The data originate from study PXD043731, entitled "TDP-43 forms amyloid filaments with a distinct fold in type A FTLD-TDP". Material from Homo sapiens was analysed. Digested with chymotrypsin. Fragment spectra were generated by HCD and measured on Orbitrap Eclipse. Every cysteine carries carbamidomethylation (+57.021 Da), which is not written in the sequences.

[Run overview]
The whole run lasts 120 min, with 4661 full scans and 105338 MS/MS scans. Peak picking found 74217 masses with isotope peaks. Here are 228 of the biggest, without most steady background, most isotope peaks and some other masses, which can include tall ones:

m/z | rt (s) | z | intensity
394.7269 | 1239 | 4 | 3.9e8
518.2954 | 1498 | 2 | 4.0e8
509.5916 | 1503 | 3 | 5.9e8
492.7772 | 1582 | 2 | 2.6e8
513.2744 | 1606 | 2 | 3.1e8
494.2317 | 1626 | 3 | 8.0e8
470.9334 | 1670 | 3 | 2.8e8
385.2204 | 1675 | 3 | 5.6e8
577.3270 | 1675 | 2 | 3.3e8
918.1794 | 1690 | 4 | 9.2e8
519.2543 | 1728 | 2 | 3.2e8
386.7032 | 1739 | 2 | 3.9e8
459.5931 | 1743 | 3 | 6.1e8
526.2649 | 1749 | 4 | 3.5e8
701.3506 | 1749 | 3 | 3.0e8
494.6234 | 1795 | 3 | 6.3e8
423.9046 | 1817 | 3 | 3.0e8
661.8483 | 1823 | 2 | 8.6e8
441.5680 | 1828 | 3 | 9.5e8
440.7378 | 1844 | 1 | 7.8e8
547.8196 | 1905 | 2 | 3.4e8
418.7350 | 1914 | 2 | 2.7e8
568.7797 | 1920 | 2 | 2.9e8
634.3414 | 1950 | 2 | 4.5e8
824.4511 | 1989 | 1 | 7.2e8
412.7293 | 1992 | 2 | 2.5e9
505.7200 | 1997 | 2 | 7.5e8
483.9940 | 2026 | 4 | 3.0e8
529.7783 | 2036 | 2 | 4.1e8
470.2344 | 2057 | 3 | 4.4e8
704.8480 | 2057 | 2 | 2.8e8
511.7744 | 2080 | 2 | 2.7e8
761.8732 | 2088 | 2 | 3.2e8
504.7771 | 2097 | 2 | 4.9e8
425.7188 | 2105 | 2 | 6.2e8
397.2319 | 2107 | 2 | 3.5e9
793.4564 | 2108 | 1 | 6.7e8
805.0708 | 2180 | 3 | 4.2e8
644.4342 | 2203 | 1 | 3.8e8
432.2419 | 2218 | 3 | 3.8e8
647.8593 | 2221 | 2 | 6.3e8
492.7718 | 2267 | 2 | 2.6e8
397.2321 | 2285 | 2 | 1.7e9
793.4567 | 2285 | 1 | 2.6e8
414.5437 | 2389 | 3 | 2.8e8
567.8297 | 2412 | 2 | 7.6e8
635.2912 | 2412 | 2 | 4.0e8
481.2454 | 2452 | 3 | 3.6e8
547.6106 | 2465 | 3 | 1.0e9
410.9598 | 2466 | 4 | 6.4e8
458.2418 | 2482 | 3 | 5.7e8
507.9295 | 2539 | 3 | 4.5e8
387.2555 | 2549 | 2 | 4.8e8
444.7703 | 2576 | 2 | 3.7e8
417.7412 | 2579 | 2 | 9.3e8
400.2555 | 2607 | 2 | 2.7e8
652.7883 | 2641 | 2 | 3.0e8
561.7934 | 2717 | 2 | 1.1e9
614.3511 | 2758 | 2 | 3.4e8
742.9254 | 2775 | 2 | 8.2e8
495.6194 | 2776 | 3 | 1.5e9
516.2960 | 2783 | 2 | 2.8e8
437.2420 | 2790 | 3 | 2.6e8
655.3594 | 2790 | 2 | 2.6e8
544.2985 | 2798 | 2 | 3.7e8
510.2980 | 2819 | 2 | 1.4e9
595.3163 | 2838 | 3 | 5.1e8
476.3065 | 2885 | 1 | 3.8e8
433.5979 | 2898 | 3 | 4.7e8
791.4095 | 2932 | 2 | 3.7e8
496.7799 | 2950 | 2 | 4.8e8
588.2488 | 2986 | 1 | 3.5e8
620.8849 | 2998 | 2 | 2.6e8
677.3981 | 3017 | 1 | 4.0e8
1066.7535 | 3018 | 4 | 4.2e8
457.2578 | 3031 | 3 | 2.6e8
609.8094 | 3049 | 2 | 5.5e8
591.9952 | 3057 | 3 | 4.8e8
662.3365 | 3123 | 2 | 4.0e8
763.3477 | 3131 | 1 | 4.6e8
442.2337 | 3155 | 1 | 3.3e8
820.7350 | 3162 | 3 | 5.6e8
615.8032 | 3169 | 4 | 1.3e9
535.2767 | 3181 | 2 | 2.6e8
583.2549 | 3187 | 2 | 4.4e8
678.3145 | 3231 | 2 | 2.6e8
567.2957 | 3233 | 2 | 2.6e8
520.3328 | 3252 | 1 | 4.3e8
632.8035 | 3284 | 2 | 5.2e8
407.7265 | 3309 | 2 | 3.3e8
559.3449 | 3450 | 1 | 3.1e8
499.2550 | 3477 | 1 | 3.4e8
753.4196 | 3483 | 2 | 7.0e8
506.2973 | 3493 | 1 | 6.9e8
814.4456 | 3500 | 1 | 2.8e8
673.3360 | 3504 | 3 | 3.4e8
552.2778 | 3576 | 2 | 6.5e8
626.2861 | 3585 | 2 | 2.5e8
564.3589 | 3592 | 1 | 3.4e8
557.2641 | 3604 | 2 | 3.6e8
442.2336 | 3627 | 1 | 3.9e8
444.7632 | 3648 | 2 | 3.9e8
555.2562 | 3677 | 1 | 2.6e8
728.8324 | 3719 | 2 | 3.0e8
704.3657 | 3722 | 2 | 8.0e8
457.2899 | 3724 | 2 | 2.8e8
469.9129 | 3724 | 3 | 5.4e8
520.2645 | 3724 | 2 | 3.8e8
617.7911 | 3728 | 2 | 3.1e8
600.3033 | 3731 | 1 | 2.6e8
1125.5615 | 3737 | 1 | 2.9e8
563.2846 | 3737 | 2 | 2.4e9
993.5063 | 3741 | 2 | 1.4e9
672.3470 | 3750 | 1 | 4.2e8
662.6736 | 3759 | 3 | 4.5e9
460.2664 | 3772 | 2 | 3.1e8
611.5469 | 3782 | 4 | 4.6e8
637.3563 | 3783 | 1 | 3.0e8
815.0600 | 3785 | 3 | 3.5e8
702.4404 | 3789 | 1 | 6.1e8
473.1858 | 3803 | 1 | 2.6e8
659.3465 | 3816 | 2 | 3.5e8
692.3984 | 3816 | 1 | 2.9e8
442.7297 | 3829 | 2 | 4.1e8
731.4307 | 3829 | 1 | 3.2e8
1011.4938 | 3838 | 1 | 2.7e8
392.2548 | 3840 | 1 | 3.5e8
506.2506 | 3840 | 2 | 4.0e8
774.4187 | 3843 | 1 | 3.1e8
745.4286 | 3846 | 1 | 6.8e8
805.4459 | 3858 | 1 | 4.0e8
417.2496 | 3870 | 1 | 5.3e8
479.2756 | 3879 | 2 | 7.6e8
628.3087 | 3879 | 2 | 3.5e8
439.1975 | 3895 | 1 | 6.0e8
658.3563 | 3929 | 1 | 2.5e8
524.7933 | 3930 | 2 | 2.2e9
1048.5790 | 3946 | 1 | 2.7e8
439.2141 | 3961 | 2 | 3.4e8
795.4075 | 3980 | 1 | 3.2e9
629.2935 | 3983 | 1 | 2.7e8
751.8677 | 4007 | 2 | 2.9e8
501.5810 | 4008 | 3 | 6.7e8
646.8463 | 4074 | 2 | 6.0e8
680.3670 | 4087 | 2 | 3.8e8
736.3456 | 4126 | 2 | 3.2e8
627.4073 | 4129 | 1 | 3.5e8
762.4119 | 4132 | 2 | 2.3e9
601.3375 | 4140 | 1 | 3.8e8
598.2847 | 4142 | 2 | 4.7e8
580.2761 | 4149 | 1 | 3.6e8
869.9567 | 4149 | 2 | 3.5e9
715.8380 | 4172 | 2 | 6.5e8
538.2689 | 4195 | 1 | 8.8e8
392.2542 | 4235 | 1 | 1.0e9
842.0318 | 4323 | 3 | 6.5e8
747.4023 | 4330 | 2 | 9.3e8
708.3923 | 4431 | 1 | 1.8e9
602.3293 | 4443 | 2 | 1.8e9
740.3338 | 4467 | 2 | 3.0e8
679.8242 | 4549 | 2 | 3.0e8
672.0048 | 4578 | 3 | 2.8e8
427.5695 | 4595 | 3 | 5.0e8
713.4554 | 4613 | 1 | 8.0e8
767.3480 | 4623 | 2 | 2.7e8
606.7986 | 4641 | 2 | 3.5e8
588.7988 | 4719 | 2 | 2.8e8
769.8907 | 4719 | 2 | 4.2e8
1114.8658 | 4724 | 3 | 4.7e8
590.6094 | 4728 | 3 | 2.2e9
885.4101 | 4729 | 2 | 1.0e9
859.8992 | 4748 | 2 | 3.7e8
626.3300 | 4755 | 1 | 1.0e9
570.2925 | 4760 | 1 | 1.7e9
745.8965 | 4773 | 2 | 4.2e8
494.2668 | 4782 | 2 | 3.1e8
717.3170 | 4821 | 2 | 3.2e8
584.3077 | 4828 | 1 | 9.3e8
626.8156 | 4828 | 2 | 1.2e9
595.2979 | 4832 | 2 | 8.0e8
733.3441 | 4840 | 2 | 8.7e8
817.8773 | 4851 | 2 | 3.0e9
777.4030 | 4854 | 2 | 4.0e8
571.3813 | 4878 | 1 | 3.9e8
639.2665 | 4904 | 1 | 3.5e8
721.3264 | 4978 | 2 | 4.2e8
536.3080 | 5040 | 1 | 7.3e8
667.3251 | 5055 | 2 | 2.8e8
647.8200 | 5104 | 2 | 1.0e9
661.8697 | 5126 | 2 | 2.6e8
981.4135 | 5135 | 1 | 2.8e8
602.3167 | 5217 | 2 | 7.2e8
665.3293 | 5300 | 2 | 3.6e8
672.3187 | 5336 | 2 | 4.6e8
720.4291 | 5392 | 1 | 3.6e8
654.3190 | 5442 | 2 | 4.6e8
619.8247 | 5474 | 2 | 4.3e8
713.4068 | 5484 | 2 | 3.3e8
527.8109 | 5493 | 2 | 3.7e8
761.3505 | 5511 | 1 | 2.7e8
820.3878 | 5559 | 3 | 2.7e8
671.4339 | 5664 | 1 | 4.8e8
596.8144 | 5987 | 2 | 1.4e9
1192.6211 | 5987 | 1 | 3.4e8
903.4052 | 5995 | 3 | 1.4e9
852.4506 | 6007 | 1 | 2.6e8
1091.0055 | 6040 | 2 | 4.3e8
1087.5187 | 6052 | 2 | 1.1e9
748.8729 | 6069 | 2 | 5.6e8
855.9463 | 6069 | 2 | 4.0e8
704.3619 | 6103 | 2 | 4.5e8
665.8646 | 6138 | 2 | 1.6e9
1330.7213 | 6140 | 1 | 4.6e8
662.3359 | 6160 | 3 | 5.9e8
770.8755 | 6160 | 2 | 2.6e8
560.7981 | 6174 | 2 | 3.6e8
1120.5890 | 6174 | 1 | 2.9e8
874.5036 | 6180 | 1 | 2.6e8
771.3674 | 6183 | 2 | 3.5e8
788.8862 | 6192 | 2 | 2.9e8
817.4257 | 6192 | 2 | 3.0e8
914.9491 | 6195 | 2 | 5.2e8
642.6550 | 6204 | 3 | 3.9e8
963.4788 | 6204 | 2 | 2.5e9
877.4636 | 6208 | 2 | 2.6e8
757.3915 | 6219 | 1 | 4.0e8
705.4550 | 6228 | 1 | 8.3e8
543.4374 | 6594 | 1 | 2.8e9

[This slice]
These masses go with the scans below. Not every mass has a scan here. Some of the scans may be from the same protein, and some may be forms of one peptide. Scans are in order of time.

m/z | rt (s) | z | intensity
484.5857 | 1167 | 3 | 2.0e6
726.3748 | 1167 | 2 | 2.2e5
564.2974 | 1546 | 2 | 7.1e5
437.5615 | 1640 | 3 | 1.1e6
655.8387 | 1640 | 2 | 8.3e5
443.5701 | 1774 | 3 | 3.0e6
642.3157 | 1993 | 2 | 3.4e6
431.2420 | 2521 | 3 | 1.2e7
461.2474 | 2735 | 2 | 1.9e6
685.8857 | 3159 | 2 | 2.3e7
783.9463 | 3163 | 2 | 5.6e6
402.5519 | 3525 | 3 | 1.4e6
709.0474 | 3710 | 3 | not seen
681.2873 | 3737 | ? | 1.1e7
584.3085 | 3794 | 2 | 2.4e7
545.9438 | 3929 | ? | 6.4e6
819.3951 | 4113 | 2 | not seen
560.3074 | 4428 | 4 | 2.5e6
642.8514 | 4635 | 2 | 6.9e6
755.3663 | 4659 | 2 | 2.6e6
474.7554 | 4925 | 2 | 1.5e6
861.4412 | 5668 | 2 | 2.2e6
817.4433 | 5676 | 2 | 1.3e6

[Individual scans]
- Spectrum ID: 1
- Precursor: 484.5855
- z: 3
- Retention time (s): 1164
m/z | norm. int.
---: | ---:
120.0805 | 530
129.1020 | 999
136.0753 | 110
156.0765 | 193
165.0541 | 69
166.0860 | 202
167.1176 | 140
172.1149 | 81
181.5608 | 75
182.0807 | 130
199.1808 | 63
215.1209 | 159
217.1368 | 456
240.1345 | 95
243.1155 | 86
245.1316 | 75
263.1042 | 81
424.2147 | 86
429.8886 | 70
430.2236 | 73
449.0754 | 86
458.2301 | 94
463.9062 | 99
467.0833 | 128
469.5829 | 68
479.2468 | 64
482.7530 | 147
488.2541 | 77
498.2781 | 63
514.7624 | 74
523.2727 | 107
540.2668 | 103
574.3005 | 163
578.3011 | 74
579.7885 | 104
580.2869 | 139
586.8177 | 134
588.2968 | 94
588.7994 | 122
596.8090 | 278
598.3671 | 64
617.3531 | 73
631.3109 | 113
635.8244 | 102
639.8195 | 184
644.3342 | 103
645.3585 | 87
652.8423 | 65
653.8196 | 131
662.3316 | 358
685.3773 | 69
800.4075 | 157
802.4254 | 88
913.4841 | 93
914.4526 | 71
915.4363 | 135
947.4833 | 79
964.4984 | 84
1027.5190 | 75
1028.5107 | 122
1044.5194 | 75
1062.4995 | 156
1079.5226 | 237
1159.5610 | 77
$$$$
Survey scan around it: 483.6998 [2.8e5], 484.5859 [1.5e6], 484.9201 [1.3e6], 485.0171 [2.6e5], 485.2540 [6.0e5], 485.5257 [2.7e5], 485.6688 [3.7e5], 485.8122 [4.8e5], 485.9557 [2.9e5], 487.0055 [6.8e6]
Top hit: KMIDSARKQNNF
Confidence: 99%
Other possibilities: -
Source protein: DNA-dependent protein kinase catalytic subunit (PRKDC, P78527)
Assignments: 166.0860 -> y1 +F, 964.4984 -> y8, 482.7530 -> y8++, 1079.5226 -> y9 +D, 540.2668 -> y9++, 596.8090 -> y10++ +I, 662.3316 -> y11++ +M, 488.2541 -> b4, 802.4254 -> b7 +SAR, 586.8177 -> b10++ +KQN, 263.1042 -> y2-NH3, 1062.4995 -> y9-NH3, 588.2968 -> y10-NH3++, 653.8196 -> y11-NH3++, 243.1155 -> b2-NH3, 578.3011 -> b10-NH3++, 120.0805 -> imm(F), 588.7994 -> y10-NH3++ isotope

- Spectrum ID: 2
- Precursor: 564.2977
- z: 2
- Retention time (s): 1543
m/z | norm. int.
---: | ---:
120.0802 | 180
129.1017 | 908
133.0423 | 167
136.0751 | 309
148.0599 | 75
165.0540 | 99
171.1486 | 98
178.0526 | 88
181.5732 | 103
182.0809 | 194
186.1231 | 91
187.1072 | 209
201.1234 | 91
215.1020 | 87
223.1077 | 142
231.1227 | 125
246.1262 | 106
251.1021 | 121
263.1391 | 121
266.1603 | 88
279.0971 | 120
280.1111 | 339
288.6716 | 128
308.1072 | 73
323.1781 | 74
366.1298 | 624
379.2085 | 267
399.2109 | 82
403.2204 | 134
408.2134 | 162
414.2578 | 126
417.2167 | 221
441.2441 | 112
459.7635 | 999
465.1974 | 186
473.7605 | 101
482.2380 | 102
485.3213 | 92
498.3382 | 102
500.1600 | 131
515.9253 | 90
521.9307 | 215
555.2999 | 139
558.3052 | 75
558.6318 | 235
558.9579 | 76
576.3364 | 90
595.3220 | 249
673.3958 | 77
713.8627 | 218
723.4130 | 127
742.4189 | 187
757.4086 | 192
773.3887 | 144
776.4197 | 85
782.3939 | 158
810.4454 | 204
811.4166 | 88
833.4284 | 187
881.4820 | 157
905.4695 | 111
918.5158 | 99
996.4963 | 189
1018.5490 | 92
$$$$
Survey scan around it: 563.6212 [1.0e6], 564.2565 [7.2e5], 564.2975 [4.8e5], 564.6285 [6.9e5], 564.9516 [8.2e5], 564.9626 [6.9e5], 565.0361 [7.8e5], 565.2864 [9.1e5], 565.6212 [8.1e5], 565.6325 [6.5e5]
Top hit: SRLKSTCIY
Confidence: 70%
Other possibilities: -
Source protein: Probable ATP-dependent RNA helicase DDX17 (DDX17, Q92841), if the peptide is right
Assignments: 182.0809 -> y1 +Y, 485.3213 -> b4, 673.3958 -> b6 +ST, 833.4284 -> b7 +C, 417.2167 -> b7++, 473.7605 -> b8++ +I, 408.2134 -> b7-H2O++, 133.0423 -> imm(C(cam)), 136.0751 -> imm(Y)

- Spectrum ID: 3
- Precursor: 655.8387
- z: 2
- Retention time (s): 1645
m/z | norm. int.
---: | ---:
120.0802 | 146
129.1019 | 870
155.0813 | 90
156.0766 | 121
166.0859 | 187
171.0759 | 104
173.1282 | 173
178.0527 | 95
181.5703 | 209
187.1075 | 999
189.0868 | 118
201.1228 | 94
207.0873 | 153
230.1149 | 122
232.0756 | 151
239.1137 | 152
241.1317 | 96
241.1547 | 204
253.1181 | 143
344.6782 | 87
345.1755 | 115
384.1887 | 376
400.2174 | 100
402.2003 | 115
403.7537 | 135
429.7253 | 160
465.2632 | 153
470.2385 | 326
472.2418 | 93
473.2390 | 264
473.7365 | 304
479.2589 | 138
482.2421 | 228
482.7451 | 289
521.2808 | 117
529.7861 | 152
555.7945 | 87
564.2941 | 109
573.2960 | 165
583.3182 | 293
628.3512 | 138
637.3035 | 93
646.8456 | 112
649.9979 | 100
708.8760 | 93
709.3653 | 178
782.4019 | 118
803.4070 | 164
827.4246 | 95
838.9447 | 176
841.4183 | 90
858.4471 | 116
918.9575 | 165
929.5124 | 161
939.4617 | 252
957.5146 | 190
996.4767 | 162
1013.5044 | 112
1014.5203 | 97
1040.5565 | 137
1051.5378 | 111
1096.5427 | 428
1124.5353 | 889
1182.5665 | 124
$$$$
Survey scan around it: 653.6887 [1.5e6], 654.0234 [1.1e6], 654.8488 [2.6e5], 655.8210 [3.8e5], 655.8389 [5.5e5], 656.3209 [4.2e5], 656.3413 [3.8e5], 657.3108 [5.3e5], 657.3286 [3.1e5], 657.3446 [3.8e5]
Top hit: KGANRTETVTSF
Confidence: 99%
Other possibilities: -
Source protein: DNA-dependent protein kinase catalytic subunit (PRKDC, P78527)
Assignments: 166.0859 -> y1 +F, 253.1181 -> y2 +S, 1182.5665 -> y11, 628.3512 -> b6, 858.4471 -> b8 +ET, 429.7253 -> b8++, 957.5146 -> b9 +V, 479.2589 -> b9++, 529.7861 -> b10++ +T, 573.2960 -> b11++ +S, 841.4183 -> b8-NH3, 1040.5565 -> b10-H2O, 564.2941 -> b11-H2O++, 929.5124 -> a9, 120.0802 -> imm(F)

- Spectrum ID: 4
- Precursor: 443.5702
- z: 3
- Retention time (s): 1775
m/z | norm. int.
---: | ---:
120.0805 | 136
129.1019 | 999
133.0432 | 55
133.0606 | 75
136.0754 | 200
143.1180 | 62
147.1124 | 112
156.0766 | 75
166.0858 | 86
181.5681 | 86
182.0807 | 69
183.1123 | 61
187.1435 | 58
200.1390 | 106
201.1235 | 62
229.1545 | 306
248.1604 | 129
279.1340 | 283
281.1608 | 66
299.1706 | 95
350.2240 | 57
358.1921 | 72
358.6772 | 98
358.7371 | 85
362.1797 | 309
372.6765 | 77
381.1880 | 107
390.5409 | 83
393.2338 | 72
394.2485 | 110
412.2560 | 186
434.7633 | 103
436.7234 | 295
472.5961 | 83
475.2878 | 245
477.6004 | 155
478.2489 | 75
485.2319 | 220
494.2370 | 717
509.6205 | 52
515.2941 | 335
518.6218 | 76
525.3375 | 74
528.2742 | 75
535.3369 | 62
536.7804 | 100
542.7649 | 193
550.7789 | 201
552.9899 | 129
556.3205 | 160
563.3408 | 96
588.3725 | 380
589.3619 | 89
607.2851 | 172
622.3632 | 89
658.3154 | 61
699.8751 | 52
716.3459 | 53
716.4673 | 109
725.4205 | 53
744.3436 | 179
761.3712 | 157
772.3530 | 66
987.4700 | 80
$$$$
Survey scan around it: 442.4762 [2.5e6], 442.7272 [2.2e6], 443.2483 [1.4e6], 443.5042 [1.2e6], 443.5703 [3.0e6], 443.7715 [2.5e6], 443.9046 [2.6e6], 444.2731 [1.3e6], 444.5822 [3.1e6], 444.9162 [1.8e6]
Top hit: GRYTEHKDIPL
Confidence: 99%
Other possibilities: -
Source protein: Nuclear protein localization protein 4 homolog (NPLOC4, Q8TAT6)
Assignments: 229.1545 -> y2 +PL, 607.2851 -> b5, 744.3436 -> b6 +H, 372.6765 -> b6++, 436.7234 -> b7++ +K, 987.4700 -> b8 +D, 494.2370 -> b8++, 550.7789 -> b9++ +I, 485.2319 -> b8-H2O++, 716.3459 -> a6, 381.1880 -> int HKD, 136.0754 -> imm(Y)

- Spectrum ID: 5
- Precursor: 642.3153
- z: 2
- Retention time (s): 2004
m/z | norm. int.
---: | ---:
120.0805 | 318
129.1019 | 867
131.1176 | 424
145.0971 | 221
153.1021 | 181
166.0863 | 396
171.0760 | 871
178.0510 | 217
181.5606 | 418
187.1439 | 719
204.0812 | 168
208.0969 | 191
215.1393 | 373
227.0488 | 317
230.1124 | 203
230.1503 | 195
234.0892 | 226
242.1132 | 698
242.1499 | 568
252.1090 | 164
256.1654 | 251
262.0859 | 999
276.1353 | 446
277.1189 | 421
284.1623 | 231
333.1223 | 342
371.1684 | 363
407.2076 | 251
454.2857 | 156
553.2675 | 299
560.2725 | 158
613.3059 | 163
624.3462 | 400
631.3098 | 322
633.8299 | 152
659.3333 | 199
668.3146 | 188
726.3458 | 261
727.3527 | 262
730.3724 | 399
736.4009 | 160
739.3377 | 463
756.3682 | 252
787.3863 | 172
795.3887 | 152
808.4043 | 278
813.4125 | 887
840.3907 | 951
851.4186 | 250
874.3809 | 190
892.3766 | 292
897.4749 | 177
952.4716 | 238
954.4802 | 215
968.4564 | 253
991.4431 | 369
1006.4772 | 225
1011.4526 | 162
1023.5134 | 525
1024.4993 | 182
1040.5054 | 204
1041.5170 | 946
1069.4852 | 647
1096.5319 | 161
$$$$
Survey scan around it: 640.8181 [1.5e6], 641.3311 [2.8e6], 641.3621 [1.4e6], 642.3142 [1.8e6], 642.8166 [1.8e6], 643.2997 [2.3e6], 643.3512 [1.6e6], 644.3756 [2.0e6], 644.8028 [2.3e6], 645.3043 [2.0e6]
Top hit: TLTQTADGRSSF
Confidence: 99%
Other possibilities: -
Source protein: DNA-dependent protein kinase catalytic subunit (PRKDC, P78527)
Assignments: 166.0863 -> y1 +F, 553.2675 -> y5, 739.3377 -> y7 +AD, 840.3907 -> y8 +T, 968.4564 -> y9 +Q, 1069.4852 -> y10 +T, 215.1393 -> b2 +TL, 187.1439 -> a2, 120.0805 -> imm(F)
Probable second peptide in the scan: TCATDTKNVQF (2+), giving 262.0859 -> b2, 333.1223 -> b3, 736.4009 -> y6, 952.4716 -> y8, 1023.5134 -> y9

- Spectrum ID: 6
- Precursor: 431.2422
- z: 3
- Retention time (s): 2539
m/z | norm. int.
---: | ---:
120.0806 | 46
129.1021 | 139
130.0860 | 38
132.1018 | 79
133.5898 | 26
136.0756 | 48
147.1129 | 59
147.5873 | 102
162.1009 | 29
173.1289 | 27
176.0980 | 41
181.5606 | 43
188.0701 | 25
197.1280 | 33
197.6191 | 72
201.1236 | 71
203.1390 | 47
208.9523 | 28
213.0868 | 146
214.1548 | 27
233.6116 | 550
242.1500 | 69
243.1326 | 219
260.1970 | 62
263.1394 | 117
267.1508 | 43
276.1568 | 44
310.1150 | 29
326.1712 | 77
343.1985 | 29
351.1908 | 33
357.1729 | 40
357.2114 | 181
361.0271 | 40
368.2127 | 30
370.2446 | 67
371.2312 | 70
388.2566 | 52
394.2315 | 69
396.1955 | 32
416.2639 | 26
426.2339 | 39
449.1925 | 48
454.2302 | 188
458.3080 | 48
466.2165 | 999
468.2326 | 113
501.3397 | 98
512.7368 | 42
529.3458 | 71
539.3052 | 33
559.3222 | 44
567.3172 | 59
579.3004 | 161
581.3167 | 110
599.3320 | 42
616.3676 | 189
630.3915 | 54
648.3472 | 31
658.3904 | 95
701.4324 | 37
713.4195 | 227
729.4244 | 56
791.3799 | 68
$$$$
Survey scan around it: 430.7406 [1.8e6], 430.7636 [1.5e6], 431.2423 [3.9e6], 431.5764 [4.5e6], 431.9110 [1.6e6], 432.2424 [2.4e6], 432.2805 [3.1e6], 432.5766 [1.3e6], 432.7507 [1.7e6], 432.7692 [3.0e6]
Top hit: RHGDLPDIQIK
Confidence: 99%
Other possibilities: -
Source protein: DNA-dependent protein kinase catalytic subunit (PRKDC, P78527)
Assignments: 147.1129 -> y1 +K, 260.1970 -> y2 +I, 388.2566 -> y3 +Q, 501.3397 -> y4 +I, 616.3676 -> y5 +D, 713.4195 -> y6 +P, 357.2114 -> y6++, 147.5873 -> b2++ +RH, 351.1908 -> b3 +G, 176.0980 -> b3++, 466.2165 -> b4 +D, 233.6116 -> b4++, 579.3004 -> b5 +L, 791.3799 -> b7 +PD, 396.1955 -> b7++, 129.1021 -> y1-H2O, 130.0860 -> y1-NH3, 370.2446 -> y3-H2O, 371.2312 -> y3-NH3, 276.1568 -> b2-H2O, 449.1925 -> b4-NH3, 213.0868 -> int PD, 214.1548 -> int IQ-CO, 242.1500 -> int IQ, 310.1150 -> int HGD, 326.1712 -> int DLP, 454.2302 -> int PDIQ, 567.3172 -> int PDIQI

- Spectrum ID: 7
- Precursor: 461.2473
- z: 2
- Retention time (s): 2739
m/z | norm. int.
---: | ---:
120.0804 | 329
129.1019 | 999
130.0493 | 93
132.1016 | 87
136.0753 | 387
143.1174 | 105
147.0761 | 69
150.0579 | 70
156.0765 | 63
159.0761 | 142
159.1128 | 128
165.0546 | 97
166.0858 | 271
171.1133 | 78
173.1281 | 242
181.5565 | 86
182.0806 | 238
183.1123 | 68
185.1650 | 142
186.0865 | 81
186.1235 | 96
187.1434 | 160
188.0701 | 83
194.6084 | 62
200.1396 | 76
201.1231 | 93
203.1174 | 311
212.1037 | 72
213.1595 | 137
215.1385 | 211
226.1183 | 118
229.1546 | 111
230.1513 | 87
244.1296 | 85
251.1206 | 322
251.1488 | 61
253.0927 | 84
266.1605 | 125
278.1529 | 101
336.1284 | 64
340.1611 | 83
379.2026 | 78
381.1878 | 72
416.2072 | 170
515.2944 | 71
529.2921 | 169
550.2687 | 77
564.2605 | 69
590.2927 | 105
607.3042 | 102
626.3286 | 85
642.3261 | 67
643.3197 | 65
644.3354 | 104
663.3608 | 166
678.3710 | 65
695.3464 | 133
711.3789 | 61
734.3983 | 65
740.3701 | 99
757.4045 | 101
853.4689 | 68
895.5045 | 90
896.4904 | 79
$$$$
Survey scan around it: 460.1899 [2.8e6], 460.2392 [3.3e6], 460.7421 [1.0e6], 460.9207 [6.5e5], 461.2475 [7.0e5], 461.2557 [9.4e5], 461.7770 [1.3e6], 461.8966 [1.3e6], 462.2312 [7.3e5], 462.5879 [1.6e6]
Top hit: KDWLTKM
Confidence: 60%
Other possibilities: KDIWTKM - 5%
Source protein: DNA-dependent protein kinase catalytic subunit (PRKDC, P78527), if the peptide is right
Assignments (first sequence): 150.0579 -> y1 +M, 278.1529 -> y2 +K, 379.2026 -> y3 +T, 678.3710 -> y5 +WL, 244.1296 -> b2 +KD, 644.3354 -> b5 +WLT, 226.1183 -> b2-H2O, 626.3286 -> b5-H2O

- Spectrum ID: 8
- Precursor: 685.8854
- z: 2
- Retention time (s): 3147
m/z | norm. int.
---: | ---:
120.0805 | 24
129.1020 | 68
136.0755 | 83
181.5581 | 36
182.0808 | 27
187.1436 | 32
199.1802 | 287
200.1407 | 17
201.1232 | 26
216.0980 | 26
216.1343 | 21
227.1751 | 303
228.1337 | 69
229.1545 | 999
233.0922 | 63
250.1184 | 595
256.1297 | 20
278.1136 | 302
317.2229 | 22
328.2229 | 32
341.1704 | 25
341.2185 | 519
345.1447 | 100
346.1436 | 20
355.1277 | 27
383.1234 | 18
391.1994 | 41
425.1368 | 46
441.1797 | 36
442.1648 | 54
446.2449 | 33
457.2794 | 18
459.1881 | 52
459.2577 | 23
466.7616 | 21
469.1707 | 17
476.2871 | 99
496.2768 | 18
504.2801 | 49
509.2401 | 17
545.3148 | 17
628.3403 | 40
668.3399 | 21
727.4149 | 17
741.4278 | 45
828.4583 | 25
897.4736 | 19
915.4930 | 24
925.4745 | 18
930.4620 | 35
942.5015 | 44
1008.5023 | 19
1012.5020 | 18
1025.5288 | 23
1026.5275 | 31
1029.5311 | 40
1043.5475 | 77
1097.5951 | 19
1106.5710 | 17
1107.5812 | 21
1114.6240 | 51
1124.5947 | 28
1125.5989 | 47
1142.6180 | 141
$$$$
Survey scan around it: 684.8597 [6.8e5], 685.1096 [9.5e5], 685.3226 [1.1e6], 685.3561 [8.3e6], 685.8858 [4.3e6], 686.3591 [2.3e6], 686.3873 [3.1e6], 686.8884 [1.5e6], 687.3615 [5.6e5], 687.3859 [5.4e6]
Top hit: ISKQGNLSSQVPL
Confidence: 99%
Other possibilities: -
Source protein: DNA-dependent protein kinase catalytic subunit (PRKDC, P78527)
Assignments: 229.1545 -> y2 +PL, 328.2229 -> y3 +V, 201.1232 -> b2 +IS, 457.2794 -> b4 +KQ, 628.3403 -> b6 +GN, 741.4278 -> b7 +L, 828.4583 -> b8 +S, 915.4930 -> b9 +S, 1043.5475 -> b10 +Q, 1142.6180 -> b11 +V, 897.4736 -> b9-H2O, 1025.5288 -> b10-H2O, 1026.5275 -> b10-NH3, 1125.5989 -> b11-NH3, 1114.6240 -> a11

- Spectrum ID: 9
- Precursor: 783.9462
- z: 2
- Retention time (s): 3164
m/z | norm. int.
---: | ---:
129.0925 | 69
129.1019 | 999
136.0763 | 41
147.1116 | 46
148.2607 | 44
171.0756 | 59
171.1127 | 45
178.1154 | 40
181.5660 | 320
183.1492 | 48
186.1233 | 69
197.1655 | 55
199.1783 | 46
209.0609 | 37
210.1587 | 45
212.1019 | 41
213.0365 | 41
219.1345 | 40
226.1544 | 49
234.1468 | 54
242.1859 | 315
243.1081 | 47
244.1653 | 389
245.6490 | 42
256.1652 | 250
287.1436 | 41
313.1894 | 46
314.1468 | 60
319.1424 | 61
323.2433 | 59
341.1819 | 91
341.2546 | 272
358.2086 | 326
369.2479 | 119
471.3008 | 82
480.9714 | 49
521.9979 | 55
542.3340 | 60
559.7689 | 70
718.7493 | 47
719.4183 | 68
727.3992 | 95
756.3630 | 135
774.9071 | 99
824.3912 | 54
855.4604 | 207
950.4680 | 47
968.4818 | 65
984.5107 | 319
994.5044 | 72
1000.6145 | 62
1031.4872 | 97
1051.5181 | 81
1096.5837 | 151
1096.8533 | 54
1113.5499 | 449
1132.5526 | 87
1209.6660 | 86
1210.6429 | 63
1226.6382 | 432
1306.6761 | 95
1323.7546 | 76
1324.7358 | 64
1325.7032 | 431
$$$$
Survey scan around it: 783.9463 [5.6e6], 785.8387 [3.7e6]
Top hit: IKVLEEANQAINPK
Confidence: 99%
Other possibilities: -
Source protein: Probable ATP-dependent RNA helicase DDX17 (DDX17, Q92841)
Assignments: 147.1116 -> y1 +K, 244.1653 -> y2 +P, 358.2086 -> y3 +N, 542.3340 -> y5 +AI, 855.4604 -> y8 +ANQ, 984.5107 -> y9 +E, 1113.5499 -> y10 +E, 1226.6382 -> y11 +L, 1325.7032 -> y12 +V, 727.3992 -> y13++ +K, 242.1859 -> b2 +IK, 341.2546 -> b3 +V, 1096.5837 -> b10, 1209.6660 -> b11 +I, 129.1019 -> y1-H2O, 226.1544 -> y2-H2O, 341.1819 -> y3-NH3, 323.2433 -> b3-H2O, 212.1019 -> int NP, 243.1081 -> int NQ, 314.1468 -> int ANQ

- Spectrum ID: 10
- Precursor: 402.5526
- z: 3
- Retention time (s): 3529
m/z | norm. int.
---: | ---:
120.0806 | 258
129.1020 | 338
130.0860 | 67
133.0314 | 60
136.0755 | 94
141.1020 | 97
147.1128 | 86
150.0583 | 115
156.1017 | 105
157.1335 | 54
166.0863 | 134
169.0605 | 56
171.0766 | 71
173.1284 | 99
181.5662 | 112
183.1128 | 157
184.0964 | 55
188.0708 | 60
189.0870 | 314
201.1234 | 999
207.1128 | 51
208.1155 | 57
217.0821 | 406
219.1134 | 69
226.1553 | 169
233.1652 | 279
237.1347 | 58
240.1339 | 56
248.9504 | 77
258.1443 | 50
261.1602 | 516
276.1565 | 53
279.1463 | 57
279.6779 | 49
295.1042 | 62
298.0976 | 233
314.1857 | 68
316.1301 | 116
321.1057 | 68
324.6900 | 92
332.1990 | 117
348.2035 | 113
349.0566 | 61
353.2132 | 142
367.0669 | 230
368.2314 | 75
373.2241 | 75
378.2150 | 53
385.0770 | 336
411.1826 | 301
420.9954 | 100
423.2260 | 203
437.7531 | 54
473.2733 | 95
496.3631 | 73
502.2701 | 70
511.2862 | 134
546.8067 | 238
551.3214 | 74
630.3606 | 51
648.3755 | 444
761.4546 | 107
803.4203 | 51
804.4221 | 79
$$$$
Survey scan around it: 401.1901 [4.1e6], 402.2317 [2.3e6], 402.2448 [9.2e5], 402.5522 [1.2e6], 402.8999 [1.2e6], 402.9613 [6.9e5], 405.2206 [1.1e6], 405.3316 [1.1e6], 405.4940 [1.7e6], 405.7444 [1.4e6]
Top hit: DLSELPKFEK
Confidence: 99%
Other possibilities: -
Source protein: Probable ATP-dependent RNA helicase DDX17 (DDX17, Q92841)
Assignments: 147.1128 -> y1 +K, 276.1565 -> y2 +E, 423.2260 -> y3 +F, 551.3214 -> y4 +K, 648.3755 -> y5 +P, 324.6900 -> y5++, 761.4546 -> y6 +L, 129.1020 -> y1-H2O, 130.0860 -> y1-NH3, 258.1443 -> y2-H2O, 630.3606 -> y5-H2O, 201.1234 -> a2, 373.2241 -> int PKF, 502.2701 -> int PKFE, 120.0806 -> imm(F)

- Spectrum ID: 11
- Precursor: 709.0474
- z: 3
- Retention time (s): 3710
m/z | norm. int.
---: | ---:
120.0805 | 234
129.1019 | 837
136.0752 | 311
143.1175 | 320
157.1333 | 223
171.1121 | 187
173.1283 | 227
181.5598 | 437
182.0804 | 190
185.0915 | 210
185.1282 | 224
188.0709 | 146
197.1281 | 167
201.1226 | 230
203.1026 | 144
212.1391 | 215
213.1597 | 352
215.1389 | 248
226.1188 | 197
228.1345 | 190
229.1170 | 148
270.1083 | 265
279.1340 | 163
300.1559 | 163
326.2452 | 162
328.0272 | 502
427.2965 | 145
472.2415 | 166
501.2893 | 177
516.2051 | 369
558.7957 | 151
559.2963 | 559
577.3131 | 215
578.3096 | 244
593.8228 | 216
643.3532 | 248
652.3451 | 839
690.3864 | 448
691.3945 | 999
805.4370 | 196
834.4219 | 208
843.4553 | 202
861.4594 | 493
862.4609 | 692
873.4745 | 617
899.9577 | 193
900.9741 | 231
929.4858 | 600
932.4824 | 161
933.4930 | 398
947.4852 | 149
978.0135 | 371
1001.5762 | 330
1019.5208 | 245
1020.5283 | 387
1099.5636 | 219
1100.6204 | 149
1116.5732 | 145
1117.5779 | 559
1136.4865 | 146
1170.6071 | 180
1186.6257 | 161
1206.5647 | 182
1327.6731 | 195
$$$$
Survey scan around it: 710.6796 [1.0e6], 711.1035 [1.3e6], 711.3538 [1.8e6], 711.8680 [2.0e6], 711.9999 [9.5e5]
Top hit: GLPGDEVDNKVKGAAGRTDLL
Confidence: 90%
Other possibilities: -
Source protein: DNA-dependent protein kinase catalytic subunit (PRKDC, P78527)
Assignments: 873.4745 -> y9, 1001.5762 -> y10 +K, 501.2893 -> y10++, 843.4553 -> y16++, 900.9741 -> y17++ +D, 929.4858 -> y18++ +G, 978.0135 -> y19++ +P, 652.3451 -> y19+++, 171.1121 -> b2 +GL, 143.1175 -> a2

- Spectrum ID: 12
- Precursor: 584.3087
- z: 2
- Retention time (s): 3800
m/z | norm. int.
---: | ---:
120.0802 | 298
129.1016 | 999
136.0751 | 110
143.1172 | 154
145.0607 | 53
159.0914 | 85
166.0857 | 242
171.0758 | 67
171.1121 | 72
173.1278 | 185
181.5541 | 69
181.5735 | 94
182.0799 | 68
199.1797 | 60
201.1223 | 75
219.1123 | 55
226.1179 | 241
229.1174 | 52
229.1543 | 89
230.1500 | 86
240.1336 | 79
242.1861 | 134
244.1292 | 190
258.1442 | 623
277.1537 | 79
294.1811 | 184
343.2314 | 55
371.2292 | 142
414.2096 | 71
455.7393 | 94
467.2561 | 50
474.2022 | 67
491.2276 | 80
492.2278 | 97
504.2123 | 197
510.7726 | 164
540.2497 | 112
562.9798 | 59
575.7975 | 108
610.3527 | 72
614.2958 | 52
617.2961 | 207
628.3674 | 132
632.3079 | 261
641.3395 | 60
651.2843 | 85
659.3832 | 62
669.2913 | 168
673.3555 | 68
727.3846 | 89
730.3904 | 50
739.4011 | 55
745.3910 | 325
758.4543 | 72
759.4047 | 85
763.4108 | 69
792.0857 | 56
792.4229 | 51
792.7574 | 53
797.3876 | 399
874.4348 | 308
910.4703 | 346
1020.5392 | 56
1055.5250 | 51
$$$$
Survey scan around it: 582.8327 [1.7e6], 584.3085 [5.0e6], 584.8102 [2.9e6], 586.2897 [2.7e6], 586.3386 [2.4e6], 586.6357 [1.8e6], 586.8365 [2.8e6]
Top hit: SGILKEMDKF
Confidence: 99%
Other possibilities: -
Source protein: DNA-dependent protein kinase catalytic subunit (PRKDC, P78527)
Assignments: 166.0857 -> y1 +F, 294.1811 -> y2 +K, 540.2497 -> y4 +MD, 669.2913 -> y5 +E, 797.3876 -> y6 +K, 910.4703 -> y7 +L, 455.7393 -> y7++, 145.0607 -> b2 +SG, 258.1442 -> b3 +I, 371.2292 -> b4 +L, 628.3674 -> b6 +KE, 759.4047 -> b7 +M, 874.4348 -> b8 +D, 277.1537 -> y2-NH3, 651.2843 -> y5-H2O, 240.1336 -> b3-H2O, 610.3527 -> b6-H2O, 230.1500 -> a3, 343.2314 -> a4, 575.7975 -> p-NH3++, 143.1172 -> int GI-CO, 171.1121 -> int GI, 242.1861 -> int LK, 244.1292 -> int DK, 504.2123 -> int KEMD, 120.0802 -> imm(F)

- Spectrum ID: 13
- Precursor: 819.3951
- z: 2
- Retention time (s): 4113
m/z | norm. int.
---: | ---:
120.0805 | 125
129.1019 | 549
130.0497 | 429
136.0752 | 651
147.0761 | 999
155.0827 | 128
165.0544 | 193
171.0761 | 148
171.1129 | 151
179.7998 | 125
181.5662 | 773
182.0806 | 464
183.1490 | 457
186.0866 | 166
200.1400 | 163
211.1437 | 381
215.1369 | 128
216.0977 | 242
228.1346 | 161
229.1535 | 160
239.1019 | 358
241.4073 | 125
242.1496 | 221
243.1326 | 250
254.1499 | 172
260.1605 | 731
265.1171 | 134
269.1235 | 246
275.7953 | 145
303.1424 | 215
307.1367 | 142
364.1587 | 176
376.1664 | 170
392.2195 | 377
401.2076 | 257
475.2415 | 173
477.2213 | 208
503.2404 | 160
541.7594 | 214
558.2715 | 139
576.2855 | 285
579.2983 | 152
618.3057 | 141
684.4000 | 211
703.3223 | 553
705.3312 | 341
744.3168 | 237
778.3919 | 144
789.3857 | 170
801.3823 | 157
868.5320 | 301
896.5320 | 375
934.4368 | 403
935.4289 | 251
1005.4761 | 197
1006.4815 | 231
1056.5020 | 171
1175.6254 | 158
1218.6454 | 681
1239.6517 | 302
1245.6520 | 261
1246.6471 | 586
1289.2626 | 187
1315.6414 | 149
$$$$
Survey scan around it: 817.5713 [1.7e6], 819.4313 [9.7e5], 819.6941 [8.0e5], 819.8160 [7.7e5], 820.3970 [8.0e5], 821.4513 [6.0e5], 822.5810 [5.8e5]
Top hit: TPMFVETQASQGTLQ
Confidence: 99%
Other possibilities: -
Source protein: DNA-dependent protein kinase catalytic subunit (PRKDC, P78527)
Assignments: 147.0761 -> y1 +Q, 260.1605 -> y2 +L, 477.2213 -> b4, 576.2855 -> b5 +V, 705.3312 -> b6 +E, 934.4368 -> b8 +TQ, 1005.4761 -> b9 +A, 130.0497 -> y1-NH3, 242.1496 -> y2-H2O, 243.1326 -> y2-NH3, 401.2076 -> y4-NH3, 558.2715 -> b5-H2O, 171.1129 -> a2, 475.2415 -> int PMFV, 120.0805 -> imm(F), 1006.4815 -> b9 isotope

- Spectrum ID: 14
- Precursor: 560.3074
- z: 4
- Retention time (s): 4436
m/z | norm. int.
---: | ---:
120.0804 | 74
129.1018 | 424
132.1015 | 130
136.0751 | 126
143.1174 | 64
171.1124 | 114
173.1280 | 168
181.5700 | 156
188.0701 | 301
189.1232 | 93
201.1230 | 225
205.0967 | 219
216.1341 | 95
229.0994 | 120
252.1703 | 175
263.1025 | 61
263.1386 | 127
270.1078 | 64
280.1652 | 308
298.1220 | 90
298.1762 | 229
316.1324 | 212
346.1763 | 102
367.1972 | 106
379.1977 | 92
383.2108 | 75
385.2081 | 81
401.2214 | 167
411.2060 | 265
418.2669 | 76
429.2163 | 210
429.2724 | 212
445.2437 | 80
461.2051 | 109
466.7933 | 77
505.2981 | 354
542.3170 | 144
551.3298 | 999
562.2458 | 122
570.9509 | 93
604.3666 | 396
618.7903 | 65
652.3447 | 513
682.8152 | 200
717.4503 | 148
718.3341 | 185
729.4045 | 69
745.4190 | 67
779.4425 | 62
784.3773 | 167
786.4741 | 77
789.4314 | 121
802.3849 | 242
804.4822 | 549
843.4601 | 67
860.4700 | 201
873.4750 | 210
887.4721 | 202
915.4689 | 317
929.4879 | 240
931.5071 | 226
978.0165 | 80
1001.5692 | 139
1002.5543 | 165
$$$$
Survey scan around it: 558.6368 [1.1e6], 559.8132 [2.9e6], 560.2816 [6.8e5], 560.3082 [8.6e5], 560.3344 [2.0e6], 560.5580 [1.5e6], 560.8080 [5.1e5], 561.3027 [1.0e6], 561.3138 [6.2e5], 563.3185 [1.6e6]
Relative to scan 11, this peptide measures about 113.08 Da heavier. Recurring here: that scan's y9, y10, y16++, y18++, y19++ and y19+++.
Top hit: LGLPGDEVDNKVKGAAGRTDLL
Confidence: 90%
Other possibilities: -
Source protein: DNA-dependent protein kinase catalytic subunit (PRKDC, P78527)
Assignments: 132.1015 -> y1 +L, 745.4190 -> y7, 873.4750 -> y9 +GA, 1001.5692 -> y10 +K, 729.4045 -> y14++, 843.4601 -> y16++ +EV, 929.4879 -> y18++ +GD, 978.0165 -> y19++ +P, 652.3447 -> y19+++, 171.1124 -> b2 +LG, 143.1174 -> a2

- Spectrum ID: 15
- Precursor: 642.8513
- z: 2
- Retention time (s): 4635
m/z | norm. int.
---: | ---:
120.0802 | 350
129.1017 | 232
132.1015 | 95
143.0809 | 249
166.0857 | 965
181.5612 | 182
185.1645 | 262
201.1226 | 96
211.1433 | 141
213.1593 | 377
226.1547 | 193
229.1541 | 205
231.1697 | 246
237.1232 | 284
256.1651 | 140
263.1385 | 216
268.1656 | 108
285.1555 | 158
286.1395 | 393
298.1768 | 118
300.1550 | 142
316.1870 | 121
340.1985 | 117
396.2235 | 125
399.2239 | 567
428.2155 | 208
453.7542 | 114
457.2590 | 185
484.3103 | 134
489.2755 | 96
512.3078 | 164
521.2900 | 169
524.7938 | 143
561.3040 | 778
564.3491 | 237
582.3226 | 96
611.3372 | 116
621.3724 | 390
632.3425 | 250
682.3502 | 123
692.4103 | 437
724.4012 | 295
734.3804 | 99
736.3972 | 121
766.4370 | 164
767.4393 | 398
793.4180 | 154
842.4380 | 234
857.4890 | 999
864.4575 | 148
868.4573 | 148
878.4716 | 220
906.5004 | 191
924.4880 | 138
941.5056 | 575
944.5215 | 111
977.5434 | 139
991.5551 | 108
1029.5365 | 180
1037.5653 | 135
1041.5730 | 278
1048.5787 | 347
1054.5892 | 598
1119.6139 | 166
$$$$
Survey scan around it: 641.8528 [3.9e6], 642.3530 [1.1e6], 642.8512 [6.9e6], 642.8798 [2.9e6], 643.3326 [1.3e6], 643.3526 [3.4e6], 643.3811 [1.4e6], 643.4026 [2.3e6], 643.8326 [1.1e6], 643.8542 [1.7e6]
Top hit: AALGDPKAPGLGAF
Confidence: 99%
Other possibilities: -
Source protein: DNA-dependent protein kinase catalytic subunit (PRKDC, P78527)
Assignments: 166.0857 -> y1 +F, 237.1232 -> y2 +A, 561.3040 -> y6, 632.3425 -> y7 +A, 857.4890 -> y9 +PK, 1029.5365 -> y11 +GD, 143.0809 -> b2 +AA, 256.1651 -> b3 +L, 428.2155 -> b5 +GD, 724.4012 -> b8 +PKA, 878.4716 -> b10 +PG, 991.5551 -> b11 +L, 1048.5787 -> b12 +G, 524.7938 -> b12++, 1119.6139 -> b13 +A, 268.1656 -> int PGL, 286.1395 -> int LGD, 396.2235 -> int PGLGA, 564.3491 -> int PKAPGL, 120.0802 -> imm(F)

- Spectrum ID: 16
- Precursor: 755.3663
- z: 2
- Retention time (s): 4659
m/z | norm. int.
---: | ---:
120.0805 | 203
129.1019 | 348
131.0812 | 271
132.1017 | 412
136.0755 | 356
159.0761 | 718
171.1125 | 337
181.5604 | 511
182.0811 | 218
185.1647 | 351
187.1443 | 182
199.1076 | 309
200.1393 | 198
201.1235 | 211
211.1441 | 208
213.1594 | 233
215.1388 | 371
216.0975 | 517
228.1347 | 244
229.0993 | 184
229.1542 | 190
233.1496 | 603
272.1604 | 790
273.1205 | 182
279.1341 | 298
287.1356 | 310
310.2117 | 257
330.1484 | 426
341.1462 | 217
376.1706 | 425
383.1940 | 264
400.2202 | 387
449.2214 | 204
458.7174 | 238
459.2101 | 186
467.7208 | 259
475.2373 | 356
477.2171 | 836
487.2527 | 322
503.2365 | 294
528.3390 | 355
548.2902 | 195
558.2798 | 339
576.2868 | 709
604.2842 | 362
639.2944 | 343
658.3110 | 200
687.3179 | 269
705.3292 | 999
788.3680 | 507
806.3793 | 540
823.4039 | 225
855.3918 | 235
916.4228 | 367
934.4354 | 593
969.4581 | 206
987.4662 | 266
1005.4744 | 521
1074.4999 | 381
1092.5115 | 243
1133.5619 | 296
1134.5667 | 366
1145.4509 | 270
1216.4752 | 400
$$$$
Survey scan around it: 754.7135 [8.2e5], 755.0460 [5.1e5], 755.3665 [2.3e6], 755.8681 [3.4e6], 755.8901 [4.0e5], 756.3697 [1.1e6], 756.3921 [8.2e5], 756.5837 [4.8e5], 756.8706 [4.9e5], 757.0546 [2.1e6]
Against scan 13, the neutral mass is about 128.06 Da lighter. The peaks in common include that scan's b4, b5, b6, b8 and b9. Moved by the same mass: that scan's y2 to 132.1017 (y1 here).
Top hit: TPMFVETQASQGTL
Confidence: 99%
Other possibilities: -
Source protein: DNA-dependent protein kinase catalytic subunit (PRKDC, P78527)
Assignments: 132.1017 -> y1 +L, 233.1496 -> y2 +T, 199.1076 -> b2 +TP, 330.1484 -> b3 +M, 477.2171 -> b4 +F, 576.2868 -> b5 +V, 705.3292 -> b6 +E, 806.3793 -> b7 +T, 934.4354 -> b8 +Q, 1005.4744 -> b9 +A, 1092.5115 -> b10 +S, 215.1388 -> y2-H2O, 272.1604 -> y3-H2O, 400.2202 -> y4-H2O, 487.2527 -> y5-H2O, 459.2101 -> b4-H2O, 558.2798 -> b5-H2O, 687.3179 -> b6-H2O, 788.3680 -> b7-H2O, 916.4228 -> b8-H2O, 987.4662 -> b9-H2O, 1074.4999 -> b10-H2O, 171.1125 -> a2, 449.2214 -> a4, 548.2902 -> a5, 131.0812 -> int AS-CO, 159.0761 -> int AS, 216.0975 -> int SQ, 229.0993 -> int PM, 273.1205 -> int SQG, 287.1356 -> int QAS, 376.1706 -> int PMF, 475.2373 -> int PMFV, 604.2842 -> int PMFVE, 120.0805 -> imm(F)

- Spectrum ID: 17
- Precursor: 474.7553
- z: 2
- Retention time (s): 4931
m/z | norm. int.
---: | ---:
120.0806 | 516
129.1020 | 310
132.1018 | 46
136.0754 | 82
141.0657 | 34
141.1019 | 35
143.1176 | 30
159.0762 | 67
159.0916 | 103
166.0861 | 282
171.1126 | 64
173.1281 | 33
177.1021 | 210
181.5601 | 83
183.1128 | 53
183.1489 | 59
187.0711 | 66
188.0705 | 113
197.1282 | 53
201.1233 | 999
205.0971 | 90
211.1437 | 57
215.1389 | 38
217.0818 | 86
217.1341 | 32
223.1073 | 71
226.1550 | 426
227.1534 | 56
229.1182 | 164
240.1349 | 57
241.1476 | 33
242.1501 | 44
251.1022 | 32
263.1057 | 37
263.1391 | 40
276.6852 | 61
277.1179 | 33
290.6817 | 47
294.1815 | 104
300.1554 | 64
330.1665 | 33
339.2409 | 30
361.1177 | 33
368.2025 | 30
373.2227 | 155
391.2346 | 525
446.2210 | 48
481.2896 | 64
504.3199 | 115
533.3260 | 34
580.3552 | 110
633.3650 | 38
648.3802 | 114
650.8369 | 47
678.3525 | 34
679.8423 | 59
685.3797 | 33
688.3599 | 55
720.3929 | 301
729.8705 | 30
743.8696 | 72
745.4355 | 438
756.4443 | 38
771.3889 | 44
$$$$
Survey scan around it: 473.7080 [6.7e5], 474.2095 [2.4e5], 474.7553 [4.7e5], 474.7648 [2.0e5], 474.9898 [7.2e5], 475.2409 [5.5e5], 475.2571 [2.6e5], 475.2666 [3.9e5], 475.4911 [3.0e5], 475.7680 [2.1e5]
Relative to scan 10, this peptide measures about 257.14 Da lighter. Shifted by that mass: scan 10's y3 to 166.0861 (y1 here), y4 to 294.1815 (y2 here), y5 to 391.2346 (y3 here), y6 to 504.3199 (y4 here).
Top hit: DLSELPKF
Confidence: 98%
Other possibilities: -
Source protein: Probable ATP-dependent RNA helicase DDX17 (DDX17, Q92841)
Assignments: 166.0861 -> y1 +F, 294.1815 -> y2 +K, 391.2346 -> y3 +P, 504.3199 -> y4 +L, 633.3650 -> y5 +E, 720.3929 -> y6 +S, 229.1182 -> b2 +DL, 373.2227 -> y3-H2O, 201.1233 -> a2, 183.1489 -> int LP-CO, 211.1437 -> int LP, 217.0818 -> int SE, 226.1550 -> int PK, 330.1665 -> int LSE, 339.2409 -> int LPK, 120.0806 -> imm(F)

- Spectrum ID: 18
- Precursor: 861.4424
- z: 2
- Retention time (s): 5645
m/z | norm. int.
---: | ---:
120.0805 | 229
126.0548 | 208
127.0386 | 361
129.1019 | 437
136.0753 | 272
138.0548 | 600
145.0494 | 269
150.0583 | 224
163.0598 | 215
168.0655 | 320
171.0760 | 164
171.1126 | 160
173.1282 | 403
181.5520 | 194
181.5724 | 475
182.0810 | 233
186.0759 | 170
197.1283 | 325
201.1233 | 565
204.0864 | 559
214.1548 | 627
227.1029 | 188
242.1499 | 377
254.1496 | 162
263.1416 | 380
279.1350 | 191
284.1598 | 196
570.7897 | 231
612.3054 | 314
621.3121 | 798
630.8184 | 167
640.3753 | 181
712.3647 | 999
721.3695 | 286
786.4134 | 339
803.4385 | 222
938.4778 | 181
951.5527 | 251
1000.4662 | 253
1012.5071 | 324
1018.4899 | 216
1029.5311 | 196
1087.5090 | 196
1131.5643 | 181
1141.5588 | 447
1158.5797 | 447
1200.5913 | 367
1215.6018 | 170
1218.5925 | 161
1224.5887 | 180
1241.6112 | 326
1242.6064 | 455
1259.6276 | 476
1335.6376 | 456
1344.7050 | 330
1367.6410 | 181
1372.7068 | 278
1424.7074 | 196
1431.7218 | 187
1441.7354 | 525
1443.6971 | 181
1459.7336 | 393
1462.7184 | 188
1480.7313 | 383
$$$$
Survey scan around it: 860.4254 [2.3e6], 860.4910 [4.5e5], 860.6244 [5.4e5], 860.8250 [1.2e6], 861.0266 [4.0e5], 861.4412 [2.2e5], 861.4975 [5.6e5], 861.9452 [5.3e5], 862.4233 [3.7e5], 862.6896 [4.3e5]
Top hit: QIIERYPEETLSLM
Confidence: 99%
Other possibilities: -
Source protein: DNA-dependent protein kinase catalytic subunit (PRKDC, P78527)
Assignments: 150.0583 -> y1 +M, 263.1416 -> y2 +L, 1367.6410 -> y11, 1480.7313 -> y12 +I, 242.1499 -> b2 +QI, 640.3753 -> b5 +IER, 803.4385 -> b6 +Y, 1029.5311 -> b8 +PE, 1158.5797 -> b9 +E, 1259.6276 -> b10 +T, 1372.7068 -> b11 +L, 1459.7336 -> b12 +S, 1462.7184 -> y12-H2O, 786.4134 -> b6-NH3, 1012.5071 -> b8-NH3, 1141.5588 -> b9-NH3, 570.7897 -> b9-H2O++, 1241.6112 -> b10-H2O, 1242.6064 -> b10-NH3, 621.3121 -> b10-H2O++, 1441.7354 -> b12-H2O, 721.3695 -> b12-H2O++, 214.1548 -> a2, 1344.7050 -> a11, 173.1282 -> int LS-CO, 201.1233 -> int LS, 227.1029 -> int PE, 136.0753 -> imm(Y)

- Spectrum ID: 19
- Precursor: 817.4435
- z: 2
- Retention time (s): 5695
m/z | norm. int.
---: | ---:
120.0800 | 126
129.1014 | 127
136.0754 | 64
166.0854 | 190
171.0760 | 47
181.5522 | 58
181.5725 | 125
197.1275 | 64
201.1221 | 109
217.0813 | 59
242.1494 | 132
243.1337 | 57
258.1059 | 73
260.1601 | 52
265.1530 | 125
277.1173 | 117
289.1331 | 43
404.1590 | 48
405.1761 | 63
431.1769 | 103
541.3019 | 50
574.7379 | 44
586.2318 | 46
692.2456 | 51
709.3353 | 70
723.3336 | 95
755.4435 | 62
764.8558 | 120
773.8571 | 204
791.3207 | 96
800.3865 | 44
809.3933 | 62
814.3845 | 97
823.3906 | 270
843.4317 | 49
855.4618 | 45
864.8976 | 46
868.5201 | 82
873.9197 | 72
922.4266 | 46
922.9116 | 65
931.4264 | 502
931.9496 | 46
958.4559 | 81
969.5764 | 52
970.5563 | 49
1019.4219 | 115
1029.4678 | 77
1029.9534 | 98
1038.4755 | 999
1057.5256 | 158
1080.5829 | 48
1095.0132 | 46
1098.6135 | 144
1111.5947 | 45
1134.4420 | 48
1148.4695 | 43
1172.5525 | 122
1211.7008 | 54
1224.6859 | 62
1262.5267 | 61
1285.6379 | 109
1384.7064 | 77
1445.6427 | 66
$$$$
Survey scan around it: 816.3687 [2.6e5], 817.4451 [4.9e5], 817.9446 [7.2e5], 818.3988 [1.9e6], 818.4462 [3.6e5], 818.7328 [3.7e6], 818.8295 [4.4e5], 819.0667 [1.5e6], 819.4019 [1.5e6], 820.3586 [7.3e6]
Top hit: KLQSVQALTEIQEF
Confidence: 90%
Other possibilities: -
Source protein: DNA-dependent protein kinase catalytic subunit (PRKDC, P78527)
Assignments: 166.0854 -> y1 +F, 755.4435 -> b7, 868.5201 -> b8 +L, 969.5764 -> b9 +T, 1098.6135 -> b10 +E, 1211.7008 -> b11 +I, 277.1173 -> y2-H2O, 405.1761 -> y3-H2O, 541.3019 -> b10-NH3++, 120.0800 -> imm(F)

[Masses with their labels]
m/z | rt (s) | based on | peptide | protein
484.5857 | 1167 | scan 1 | KMIDSARKQNNF | PRKDC
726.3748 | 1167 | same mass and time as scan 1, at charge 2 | KMIDSARKQNNF | PRKDC
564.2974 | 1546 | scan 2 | SRLKSTCIY (uncertain) | DDX17, if the peptide is right
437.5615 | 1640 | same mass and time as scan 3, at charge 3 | KGANRTETVTSF | PRKDC
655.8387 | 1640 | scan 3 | KGANRTETVTSF | PRKDC
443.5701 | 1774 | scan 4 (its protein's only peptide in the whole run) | GRYTEHKDIPL | NPLOC4 (rests on one peptide)
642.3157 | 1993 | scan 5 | TLTQTADGRSSF | PRKDC
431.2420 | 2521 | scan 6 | RHGDLPDIQIK | PRKDC
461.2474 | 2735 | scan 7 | KDWLTKM (uncertain) | PRKDC, if the peptide is right
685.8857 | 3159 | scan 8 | ISKQGNLSSQVPL | PRKDC
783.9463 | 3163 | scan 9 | IKVLEEANQAINPK | DDX17
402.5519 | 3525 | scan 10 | DLSELPKFEK | DDX17
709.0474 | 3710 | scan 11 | GLPGDEVDNKVKGAAGRTDLL | PRKDC
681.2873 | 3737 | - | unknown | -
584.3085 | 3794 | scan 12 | SGILKEMDKF | PRKDC
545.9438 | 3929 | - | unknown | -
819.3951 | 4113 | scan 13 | TPMFVETQASQGTLQ | PRKDC
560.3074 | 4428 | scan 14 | LGLPGDEVDNKVKGAAGRTDLL | PRKDC
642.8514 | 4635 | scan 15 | AALGDPKAPGLGAF | PRKDC
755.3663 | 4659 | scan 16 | TPMFVETQASQGTL | PRKDC
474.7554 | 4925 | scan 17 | DLSELPKF | DDX17
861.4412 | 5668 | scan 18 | QIIERYPEETLSLM | PRKDC
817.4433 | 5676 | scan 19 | KLQSVQALTEIQEF | PRKDC

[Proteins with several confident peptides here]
- Scans 1, 3, 5, 6, 8, 11, 12, 13, 14, 15, 16, 18 and 19: 13 peptides of DNA-dependent protein kinase catalytic subunit (PRKDC, P78527). These scans cover residues 2603-2617, 2645-2656, 2705-2726, 2776-2786, 2814-2823, 3128-3141, 3145-3157, 3241-3252, 3470-3483, 3615-3628 and 3860-3871 of its 4128 residues. Scan 7 may belong here too.
- Scans 9, 10 and 17: 3 peptides of Probable ATP-dependent RNA helicase DDX17 (DDX17, Q92841). These scans cover residues 123-132 and 534-547 of its 729 residues. Scan 2 may belong here too.